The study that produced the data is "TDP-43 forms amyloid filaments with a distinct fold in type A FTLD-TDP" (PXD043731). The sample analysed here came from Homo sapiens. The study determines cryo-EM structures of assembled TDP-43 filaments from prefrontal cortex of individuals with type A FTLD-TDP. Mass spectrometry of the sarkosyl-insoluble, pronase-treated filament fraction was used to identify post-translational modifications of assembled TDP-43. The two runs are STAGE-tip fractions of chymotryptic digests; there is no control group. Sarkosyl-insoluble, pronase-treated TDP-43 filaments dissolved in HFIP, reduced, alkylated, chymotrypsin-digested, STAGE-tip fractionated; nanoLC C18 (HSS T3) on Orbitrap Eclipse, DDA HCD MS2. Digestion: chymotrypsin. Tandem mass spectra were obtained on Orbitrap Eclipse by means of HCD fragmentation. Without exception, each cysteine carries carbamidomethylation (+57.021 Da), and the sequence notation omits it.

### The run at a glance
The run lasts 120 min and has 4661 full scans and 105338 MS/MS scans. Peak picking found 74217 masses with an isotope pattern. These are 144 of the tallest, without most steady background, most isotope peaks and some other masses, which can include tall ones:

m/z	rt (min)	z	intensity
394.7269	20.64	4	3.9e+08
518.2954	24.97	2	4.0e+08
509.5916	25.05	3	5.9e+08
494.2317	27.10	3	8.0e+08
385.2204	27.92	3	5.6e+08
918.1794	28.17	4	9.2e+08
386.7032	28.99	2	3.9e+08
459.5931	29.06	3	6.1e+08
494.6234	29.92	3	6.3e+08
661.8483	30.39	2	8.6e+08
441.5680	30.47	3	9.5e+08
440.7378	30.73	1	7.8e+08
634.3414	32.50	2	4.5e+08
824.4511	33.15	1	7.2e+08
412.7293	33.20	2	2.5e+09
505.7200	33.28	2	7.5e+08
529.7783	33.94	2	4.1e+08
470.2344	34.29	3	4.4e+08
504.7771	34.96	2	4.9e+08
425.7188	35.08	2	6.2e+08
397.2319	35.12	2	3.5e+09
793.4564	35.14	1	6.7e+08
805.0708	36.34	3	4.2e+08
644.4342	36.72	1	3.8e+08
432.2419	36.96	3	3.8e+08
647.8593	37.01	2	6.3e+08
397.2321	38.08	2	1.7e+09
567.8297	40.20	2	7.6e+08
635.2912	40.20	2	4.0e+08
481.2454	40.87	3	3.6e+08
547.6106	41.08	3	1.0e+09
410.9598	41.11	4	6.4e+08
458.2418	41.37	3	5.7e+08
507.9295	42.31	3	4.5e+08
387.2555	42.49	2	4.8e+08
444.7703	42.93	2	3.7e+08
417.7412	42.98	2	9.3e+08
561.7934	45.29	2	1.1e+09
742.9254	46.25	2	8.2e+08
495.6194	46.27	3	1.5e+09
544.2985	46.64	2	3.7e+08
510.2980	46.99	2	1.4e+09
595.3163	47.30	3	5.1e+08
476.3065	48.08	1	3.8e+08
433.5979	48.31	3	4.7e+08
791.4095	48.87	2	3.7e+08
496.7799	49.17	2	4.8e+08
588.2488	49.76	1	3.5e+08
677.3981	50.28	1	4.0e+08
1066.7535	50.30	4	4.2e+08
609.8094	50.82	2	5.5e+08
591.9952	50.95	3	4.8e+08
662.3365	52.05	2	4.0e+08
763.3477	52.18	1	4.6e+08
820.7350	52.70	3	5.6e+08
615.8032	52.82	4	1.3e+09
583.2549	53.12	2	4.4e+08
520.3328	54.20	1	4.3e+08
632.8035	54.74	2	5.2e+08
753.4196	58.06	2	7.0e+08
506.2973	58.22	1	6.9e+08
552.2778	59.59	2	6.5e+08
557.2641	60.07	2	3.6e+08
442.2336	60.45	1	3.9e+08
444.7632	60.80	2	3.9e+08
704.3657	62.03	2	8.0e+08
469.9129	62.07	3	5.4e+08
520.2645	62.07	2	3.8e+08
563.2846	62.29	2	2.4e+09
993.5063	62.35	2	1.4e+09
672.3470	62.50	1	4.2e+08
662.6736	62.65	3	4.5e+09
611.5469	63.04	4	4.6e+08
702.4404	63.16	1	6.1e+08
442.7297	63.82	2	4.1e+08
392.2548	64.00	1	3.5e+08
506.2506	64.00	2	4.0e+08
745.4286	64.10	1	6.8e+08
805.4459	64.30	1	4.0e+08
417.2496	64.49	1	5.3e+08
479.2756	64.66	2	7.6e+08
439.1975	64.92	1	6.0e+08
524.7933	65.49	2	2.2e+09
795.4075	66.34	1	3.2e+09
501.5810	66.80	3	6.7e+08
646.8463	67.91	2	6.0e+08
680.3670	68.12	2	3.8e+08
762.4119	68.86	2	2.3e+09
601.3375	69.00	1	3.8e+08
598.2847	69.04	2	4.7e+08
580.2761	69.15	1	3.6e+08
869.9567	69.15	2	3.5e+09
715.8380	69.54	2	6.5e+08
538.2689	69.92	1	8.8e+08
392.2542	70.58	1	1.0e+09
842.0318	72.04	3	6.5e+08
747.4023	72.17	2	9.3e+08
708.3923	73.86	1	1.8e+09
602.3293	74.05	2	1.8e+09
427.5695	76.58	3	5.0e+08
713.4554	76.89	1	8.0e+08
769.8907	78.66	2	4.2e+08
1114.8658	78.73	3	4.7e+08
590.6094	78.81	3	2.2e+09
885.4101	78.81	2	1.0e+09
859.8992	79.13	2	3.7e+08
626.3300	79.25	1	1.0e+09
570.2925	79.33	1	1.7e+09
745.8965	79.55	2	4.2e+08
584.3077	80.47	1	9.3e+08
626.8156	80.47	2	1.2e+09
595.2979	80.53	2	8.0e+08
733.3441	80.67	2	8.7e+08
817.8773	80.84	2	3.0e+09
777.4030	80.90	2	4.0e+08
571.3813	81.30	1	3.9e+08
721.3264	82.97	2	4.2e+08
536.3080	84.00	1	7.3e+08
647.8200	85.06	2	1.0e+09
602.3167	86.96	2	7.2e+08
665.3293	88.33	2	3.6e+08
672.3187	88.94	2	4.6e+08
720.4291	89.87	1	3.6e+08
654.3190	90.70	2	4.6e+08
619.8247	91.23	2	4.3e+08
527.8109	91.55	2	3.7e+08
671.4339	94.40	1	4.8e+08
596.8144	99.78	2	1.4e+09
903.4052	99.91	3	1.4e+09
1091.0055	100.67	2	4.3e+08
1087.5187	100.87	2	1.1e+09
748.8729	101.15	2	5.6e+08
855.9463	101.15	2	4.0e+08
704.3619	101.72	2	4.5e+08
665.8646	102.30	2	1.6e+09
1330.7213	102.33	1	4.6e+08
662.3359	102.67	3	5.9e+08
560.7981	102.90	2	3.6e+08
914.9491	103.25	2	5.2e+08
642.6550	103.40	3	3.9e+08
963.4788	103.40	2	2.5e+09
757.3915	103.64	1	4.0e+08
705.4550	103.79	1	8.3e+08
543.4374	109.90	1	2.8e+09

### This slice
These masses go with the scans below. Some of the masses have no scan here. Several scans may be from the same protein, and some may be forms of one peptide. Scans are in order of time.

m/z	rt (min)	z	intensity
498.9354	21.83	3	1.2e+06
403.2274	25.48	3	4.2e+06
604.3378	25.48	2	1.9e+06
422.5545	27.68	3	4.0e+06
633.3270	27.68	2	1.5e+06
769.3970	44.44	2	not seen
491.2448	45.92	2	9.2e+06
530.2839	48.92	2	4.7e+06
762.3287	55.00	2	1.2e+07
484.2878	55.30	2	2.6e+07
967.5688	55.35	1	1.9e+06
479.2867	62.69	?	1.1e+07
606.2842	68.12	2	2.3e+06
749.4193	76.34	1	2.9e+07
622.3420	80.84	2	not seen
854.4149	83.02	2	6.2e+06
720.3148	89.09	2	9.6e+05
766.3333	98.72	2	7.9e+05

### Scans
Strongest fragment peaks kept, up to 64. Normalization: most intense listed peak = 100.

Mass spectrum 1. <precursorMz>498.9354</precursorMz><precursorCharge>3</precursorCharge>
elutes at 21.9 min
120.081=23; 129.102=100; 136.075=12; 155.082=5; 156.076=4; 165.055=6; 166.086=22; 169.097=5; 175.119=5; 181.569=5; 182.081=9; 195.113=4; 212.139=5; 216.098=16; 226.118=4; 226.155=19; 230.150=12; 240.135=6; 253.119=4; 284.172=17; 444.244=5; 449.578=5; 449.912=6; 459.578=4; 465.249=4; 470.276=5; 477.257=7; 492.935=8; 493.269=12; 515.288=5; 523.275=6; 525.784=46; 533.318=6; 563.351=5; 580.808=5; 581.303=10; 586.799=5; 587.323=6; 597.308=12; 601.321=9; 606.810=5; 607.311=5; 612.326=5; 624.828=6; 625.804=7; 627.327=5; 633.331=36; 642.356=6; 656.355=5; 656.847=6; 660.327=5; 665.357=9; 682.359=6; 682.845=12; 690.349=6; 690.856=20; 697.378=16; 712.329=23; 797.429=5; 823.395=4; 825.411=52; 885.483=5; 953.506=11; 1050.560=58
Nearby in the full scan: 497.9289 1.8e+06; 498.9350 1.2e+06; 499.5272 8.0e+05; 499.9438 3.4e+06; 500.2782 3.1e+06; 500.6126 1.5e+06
What each peak is: 166.086 -> y1; 253.119 -> y2; 597.308 -> y5; 712.329 -> y6; 825.411 -> y7; 953.506 -> y8; 477.257 -> y8++; 1050.560 -> y9; 525.784 -> y9++; 633.331 -> y11++; 697.378 -> y12++; 230.150 -> b2; 665.357 -> b12++; 580.808 -> y10-H2O++; 581.303 -> y10-NH3++; 212.139 -> b2-H2O; 656.355 -> b12-H2O++; 656.847 -> b12-NH3++; 492.935 -> parent-H2O+++; 216.098 -> SQ internal; 226.118 -> QP internal; 226.155 -> PK internal; 120.081 -> imm F; 493.269 -> parent-H2O+++ M+1
Candidates: {"TKSQPKLDRTSSF": 0.99}

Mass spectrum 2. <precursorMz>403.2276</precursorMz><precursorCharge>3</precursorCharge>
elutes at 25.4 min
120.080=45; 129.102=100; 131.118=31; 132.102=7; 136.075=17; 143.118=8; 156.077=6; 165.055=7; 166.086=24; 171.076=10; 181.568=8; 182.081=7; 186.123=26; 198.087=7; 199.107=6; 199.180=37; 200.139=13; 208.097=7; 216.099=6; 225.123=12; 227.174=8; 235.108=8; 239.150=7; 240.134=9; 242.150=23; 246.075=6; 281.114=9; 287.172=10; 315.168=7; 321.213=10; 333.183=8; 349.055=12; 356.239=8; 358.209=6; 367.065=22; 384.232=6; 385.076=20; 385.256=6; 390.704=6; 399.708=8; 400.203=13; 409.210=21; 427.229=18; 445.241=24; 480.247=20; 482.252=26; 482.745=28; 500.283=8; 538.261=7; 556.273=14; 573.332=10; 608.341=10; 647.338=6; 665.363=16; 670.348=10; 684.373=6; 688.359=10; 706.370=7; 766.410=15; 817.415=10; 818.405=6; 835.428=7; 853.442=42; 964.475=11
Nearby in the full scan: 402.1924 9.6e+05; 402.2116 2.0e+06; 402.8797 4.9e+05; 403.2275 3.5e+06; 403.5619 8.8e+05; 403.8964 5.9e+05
What each peak is: 166.086 -> y1; 281.114 -> y2; 409.210 -> y3; 480.247 -> y4; 608.341 -> y5; 665.363 -> y6; 333.183 -> y6++; 766.410 -> y7; 853.442 -> y8; 427.229 -> y8++; 227.174 -> b2; 835.428 -> y8-H2O; 964.475 -> y9-NH3; 482.252 -> y9-H2O++; 482.745 -> y9-NH3++; 199.180 -> a2; 287.172 -> TGK internal; 315.168 -> AKD internal; 358.209 -> TGKA internal; 385.256 -> GKAK internal; 120.080 -> imm F
Candidates: {"ILQSTGKAKDF": 0.99}

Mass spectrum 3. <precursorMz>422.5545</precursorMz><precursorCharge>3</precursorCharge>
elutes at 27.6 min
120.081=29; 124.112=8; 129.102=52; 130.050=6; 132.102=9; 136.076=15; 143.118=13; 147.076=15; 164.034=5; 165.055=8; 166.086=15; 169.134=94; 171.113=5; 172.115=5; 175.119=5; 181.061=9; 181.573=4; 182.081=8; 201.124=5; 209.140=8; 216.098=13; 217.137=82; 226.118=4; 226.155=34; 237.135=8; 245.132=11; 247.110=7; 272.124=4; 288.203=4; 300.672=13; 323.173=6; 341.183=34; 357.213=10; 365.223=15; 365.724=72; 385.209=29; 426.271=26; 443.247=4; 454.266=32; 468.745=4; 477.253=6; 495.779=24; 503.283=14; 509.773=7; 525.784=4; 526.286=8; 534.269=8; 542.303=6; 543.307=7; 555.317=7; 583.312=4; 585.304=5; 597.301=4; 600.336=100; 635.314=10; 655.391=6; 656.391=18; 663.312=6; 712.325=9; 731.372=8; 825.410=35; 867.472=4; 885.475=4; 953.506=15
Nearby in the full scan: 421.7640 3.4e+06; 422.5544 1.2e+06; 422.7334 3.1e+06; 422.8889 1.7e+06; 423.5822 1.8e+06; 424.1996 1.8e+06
Against scan 1, this peptide measures about 229.14 Da lighter. Shared peaks include that scan's y1, y5, y6, y7, y8, y8++ and y9++.
What each peak is: 166.086 -> y1; 597.301 -> y5; 712.325 -> y6; 825.410 -> y7; 953.506 -> y8; 477.253 -> y8++; 525.784 -> y9++; 216.098 -> b2; 468.745 -> y8-NH3++; 120.081 -> imm F
Candidates: {"SQPKLDRTSSF": 0.90}

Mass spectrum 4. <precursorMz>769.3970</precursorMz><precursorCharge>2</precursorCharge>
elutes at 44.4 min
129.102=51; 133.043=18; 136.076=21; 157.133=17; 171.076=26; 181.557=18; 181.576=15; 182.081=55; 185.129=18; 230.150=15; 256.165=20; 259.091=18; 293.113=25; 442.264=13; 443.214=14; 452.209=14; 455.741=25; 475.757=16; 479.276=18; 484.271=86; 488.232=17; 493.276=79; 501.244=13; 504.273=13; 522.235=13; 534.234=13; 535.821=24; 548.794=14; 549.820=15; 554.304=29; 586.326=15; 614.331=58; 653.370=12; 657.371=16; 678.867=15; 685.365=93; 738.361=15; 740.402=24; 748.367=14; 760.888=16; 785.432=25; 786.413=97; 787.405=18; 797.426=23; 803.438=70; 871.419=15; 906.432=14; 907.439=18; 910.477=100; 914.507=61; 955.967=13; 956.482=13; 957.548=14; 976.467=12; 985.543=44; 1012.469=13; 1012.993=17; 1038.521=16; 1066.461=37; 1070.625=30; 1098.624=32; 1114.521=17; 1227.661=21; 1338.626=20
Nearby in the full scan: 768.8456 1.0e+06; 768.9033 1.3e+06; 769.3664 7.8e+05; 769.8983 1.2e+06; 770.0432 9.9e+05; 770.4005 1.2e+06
What each peak is: 182.081 -> y1; 501.244 -> b4; 614.331 -> b5; 685.365 -> b6; 786.413 -> b7; 914.507 -> b8; 985.543 -> b9; 493.276 -> b9++; 1098.624 -> b10; 549.820 -> b10++; 1227.661 -> b11; 678.867 -> b12++; 293.113 -> y2-H2O; 907.439 -> y8-NH3; 484.271 -> b9-H2O++; 657.371 -> a6; 957.548 -> a9; 760.888 -> parent-NH3++; 157.133 -> LA-CO internal; 185.129 -> LA internal; 230.150 -> TK internal; 259.091 -> EE internal; 442.264 -> KAIE internal; 443.214 -> AIEE internal; 136.076 -> imm Y
Candidates: {"RENTLATKAIEEY": 0.99}

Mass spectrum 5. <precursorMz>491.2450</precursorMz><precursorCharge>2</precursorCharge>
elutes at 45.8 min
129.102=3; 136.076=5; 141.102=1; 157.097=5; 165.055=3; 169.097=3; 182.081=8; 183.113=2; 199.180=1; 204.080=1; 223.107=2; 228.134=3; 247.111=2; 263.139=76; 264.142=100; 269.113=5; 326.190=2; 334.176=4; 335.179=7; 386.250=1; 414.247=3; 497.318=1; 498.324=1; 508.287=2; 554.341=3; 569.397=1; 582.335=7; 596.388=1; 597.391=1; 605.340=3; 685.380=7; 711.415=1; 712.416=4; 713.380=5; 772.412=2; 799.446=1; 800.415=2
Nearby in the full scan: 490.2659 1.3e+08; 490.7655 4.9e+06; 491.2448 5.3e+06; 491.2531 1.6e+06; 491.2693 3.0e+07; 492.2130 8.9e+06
What each peak is: 182.081 -> y1; 269.113 -> y2; 414.247 -> b4; 582.335 -> b6; 713.380 -> b7; 800.415 -> b8; 386.250 -> a4; 554.341 -> a6; 685.380 -> a7; 772.412 -> a8; 136.076 -> imm Y
Candidates: {"RGSIPAMSY": 0.85}

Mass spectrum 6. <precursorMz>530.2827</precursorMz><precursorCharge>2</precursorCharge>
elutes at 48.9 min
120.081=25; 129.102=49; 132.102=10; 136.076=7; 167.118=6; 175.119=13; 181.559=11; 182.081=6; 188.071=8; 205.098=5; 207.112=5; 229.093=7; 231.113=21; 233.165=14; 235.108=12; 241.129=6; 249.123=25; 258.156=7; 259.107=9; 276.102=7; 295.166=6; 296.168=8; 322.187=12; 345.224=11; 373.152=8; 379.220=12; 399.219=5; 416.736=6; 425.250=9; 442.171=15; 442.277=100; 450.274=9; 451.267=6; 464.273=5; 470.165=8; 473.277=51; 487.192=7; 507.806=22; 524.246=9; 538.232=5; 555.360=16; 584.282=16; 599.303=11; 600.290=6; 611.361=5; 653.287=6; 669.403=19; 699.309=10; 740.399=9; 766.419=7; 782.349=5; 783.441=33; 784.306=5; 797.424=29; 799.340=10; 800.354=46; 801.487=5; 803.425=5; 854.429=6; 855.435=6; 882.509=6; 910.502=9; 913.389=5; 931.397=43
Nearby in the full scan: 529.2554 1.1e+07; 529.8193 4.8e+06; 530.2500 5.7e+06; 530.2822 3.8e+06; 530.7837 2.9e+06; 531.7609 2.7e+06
What each peak is: 175.119 -> y1; 345.224 -> y3; 442.277 -> y4; 555.360 -> y5; 669.403 -> y6; 783.441 -> y7; 425.250 -> y4-NH3; 766.419 -> y7-NH3; 259.107 -> b2-H2O; 373.152 -> b3-H2O; 487.192 -> b4-H2O; 249.123 -> a2; 120.081 -> imm F
Candidates: {"EFNNLPAVR": 0.99}

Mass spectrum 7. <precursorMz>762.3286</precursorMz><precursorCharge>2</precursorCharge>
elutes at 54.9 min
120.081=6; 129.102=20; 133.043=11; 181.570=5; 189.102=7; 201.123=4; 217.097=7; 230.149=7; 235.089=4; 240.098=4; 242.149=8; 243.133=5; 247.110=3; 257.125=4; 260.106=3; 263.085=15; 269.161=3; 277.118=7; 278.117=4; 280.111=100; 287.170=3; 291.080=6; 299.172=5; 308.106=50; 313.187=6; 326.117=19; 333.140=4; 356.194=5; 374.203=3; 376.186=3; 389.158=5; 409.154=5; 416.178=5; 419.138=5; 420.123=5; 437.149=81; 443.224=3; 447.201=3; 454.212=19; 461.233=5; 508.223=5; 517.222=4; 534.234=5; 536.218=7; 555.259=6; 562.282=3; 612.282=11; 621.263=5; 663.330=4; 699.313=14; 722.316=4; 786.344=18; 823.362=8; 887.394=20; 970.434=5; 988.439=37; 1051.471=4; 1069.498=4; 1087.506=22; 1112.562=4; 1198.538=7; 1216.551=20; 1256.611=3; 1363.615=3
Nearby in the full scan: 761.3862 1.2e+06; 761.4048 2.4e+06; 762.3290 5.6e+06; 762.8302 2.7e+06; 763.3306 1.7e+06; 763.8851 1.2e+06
What each peak is: 326.117 -> y2; 454.212 -> y3; 555.259 -> y4; 612.282 -> y5; 699.313 -> y6; 786.344 -> y7; 887.394 -> y8; 988.439 -> y9; 1087.506 -> y10; 1216.551 -> y11; 1363.615 -> y12; 308.106 -> b2; 437.149 -> b3; 536.218 -> b4; 1198.538 -> b11; 970.434 -> y9-H2O; 1069.498 -> y10-H2O; 419.138 -> b3-H2O; 133.043 -> a1; 280.111 -> a2; 409.154 -> a3; 508.223 -> a4; 201.123 -> VT internal; 230.149 -> TK internal; 269.161 -> GTK-H2O internal; 277.118 -> FE internal; 287.170 -> GTK internal; 333.140 -> TSSG internal; 374.203 -> SGTK internal; 376.186 -> FEV internal; 447.201 -> GTKC internal; 120.081 -> imm F
Candidates: {"CFEVTTSSGTKCF": 0.99}

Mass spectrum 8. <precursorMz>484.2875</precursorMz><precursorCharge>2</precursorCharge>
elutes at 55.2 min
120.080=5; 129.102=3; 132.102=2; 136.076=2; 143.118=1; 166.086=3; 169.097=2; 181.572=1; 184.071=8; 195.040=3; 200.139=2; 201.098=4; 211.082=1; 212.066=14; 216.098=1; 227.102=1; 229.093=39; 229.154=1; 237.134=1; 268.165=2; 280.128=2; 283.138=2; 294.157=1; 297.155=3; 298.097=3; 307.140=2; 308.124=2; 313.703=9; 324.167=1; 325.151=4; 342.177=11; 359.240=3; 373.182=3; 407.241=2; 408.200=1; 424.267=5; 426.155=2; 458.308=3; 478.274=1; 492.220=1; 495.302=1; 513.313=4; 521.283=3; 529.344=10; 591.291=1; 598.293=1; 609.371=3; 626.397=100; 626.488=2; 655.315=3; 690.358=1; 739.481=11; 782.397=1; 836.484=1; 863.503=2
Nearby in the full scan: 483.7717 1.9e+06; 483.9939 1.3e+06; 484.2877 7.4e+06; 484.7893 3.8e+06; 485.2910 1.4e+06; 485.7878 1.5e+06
What each peak is: 132.102 -> y1; 359.240 -> y3; 458.308 -> y4; 529.344 -> y5; 626.397 -> y6; 313.703 -> y6++; 739.481 -> y7; 229.093 -> b2; 342.177 -> b3; 609.371 -> y6-NH3; 211.082 -> b2-H2O; 212.066 -> b2-NH3; 324.167 -> b3-H2O; 325.151 -> b3-NH3; 201.098 -> a2; 169.097 -> PA internal; 268.165 -> PAV internal; 424.267 -> PAVR internal; 495.302 -> PAVRA internal
Candidates: {"NNLPAVRAL": 0.99}

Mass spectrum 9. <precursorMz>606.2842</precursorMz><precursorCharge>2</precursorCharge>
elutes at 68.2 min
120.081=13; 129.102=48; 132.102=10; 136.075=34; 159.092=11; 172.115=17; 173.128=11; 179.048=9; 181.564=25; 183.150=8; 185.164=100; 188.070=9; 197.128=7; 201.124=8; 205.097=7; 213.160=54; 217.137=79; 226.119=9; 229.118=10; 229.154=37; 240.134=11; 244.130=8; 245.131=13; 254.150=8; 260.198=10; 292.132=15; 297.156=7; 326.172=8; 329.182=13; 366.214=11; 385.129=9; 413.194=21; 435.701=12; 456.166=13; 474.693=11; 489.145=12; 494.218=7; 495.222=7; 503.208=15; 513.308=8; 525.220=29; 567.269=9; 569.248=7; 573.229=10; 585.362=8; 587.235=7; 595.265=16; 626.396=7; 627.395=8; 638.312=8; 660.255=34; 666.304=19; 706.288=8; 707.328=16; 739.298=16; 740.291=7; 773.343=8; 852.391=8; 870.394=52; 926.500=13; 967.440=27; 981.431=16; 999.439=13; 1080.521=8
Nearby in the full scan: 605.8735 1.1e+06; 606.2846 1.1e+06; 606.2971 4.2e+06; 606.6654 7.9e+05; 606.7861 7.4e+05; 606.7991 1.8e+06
What each peak is: 132.102 -> y1; 229.154 -> y2; 366.214 -> y3; 967.440 -> y8; 1080.521 -> y9; 245.131 -> b2; 217.137 -> a2
Candidates: {"MLDEDEIHPL": 0.99}

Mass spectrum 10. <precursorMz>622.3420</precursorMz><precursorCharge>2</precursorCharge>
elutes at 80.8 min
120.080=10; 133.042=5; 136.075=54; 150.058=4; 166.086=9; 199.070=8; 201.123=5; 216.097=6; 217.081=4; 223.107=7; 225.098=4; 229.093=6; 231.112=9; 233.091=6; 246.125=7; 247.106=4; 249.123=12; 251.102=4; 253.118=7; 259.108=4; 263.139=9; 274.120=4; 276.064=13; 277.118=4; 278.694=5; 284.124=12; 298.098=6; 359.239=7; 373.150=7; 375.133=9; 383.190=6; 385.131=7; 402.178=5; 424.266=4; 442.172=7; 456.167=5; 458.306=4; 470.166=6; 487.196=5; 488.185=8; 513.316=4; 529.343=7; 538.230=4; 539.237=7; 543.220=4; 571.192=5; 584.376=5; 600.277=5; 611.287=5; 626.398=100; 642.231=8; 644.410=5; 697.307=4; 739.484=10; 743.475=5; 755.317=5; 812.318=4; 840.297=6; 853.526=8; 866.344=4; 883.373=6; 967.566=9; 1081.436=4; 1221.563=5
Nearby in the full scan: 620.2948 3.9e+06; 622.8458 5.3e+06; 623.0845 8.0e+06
Compared with scan 6, the neutral mass is about 184.12 Da heavier. Moved by the same mass: scan 6's y1 to 359.239 (y3 here), y3 to 529.343 (y5 here), y4 to 626.398 (y6 here), y5 to 739.484 (y7 here), y6 to 853.526 (y8 here).
What each peak is: 359.239 -> y3; 458.306 -> y4; 529.343 -> y5; 626.398 -> y6; 739.484 -> y7; 853.526 -> y8; 967.566 -> y9; 277.118 -> b2; 259.108 -> b2-H2O; 373.150 -> b3-H2O; 487.196 -> b4-H2O; 600.277 -> b5-H2O; 249.123 -> a2; 424.266 -> PAVR internal; 120.080 -> imm F
Candidates: {"EFNNLPAVRAL": 0.99}

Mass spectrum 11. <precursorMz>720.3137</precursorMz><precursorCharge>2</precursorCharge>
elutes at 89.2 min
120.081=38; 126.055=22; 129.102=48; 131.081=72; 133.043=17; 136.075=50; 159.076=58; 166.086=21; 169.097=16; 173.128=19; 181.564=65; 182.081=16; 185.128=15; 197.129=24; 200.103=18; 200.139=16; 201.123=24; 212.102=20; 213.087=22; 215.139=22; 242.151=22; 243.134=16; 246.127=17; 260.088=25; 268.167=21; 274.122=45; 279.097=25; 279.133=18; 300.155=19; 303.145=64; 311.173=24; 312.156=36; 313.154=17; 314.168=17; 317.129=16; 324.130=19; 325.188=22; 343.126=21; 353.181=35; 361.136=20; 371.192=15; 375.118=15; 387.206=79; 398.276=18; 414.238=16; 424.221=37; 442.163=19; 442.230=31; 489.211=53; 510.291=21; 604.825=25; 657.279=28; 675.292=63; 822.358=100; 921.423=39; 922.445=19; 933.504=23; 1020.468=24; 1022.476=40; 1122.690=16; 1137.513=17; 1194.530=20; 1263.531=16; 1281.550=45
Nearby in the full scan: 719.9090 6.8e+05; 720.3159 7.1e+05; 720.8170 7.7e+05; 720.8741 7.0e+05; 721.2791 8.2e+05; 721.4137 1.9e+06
What each peak is: 166.086 -> y1; 303.145 -> y2; 489.211 -> y4; 675.292 -> y5; 822.358 -> y6; 921.423 -> y7; 1022.476 -> y8; 1137.513 -> y9; 1194.530 -> y10; 1281.550 -> y11; 159.076 -> b2; 657.279 -> y5-H2O; 1263.531 -> y11-H2O; 131.081 -> a2; 260.088 -> SGD internal; 324.130 -> GEH internal; 361.136 -> SGDT internal; 120.081 -> imm F
Candidates: {"SASGDTVFWGEHF": 0.99}

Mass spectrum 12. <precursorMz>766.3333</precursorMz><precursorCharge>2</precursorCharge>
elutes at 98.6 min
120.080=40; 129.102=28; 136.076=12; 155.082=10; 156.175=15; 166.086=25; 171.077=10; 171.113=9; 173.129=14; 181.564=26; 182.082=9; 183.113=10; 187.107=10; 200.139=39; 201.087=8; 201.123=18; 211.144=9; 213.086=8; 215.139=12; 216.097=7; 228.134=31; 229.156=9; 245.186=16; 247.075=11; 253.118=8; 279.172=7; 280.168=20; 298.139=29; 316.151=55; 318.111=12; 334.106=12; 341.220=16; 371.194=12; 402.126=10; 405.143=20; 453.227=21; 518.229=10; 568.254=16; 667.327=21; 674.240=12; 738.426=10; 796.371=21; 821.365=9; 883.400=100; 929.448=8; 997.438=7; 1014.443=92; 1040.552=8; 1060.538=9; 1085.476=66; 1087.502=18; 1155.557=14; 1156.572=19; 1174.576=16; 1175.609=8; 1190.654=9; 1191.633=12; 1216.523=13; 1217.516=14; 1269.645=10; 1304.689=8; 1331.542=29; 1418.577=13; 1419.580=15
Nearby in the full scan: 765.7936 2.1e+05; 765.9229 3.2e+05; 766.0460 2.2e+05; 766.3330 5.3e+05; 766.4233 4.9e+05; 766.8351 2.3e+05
What each peak is: 453.227 -> y3; 568.254 -> y4; 667.327 -> y5; 796.371 -> y6; 883.400 -> y7; 1014.443 -> y8; 1085.476 -> y9; 1216.523 -> y10; 1331.542 -> y11; 1418.577 -> y12; 201.123 -> b2; 316.151 -> b3; 518.229 -> b5; 183.113 -> b2-H2O; 298.139 -> b3-H2O; 1217.516 -> b11-H2O; 173.129 -> a2; 247.075 -> DM internal; 318.111 -> DMA internal; 334.106 -> SDM internal; 405.143 -> SDMA internal; 120.080 -> imm F; 1419.580 -> y12 M+1
Candidates: {"LSDMAMSEVDRFM": 0.99}

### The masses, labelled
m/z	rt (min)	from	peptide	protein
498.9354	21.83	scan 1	TKSQPKLDRTSSF	SYNGAP1
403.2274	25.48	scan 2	ILQSTGKAKDF	SYNGAP1
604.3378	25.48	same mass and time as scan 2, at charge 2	ILQSTGKAKDF	SYNGAP1
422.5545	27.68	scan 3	SQPKLDRTSSF	SYNGAP1
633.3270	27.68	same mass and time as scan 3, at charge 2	SQPKLDRTSSF	SYNGAP1
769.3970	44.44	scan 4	RENTLATKAIEEY	SYNGAP1 (or a close relative)
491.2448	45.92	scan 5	RGSIPAMSY	SYNGAP1
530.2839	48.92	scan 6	EFNNLPAVR	SYNGAP1
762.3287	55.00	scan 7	CFEVTTSSGTKCF	SYNGAP1
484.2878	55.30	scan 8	NNLPAVRAL	SYNGAP1
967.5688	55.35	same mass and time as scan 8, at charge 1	NNLPAVRAL	SYNGAP1
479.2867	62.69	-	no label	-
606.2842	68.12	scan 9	MLDEDEIHPL	SYNGAP1
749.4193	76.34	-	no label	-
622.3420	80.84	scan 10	EFNNLPAVRAL	SYNGAP1
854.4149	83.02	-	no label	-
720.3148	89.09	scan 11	SASGDTVFWGEHF	SYNGAP1
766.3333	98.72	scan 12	LSDMAMSEVDRFM	SYNGAP1

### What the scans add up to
- Scans 1, 2, 3, 4, 5, 6, 7, 8, 9, 10, 11 and 12: 12 peptides of Ras/Rap GTPase-activating protein SynGAP (SYNGAP1, Q96PV0). These scans cover residues 10-18, 58-67, 144-156, 219-231, 300-323, 454-477 and 485-497 of its 1343 residues. 1 of the peptides could also come from a close relative.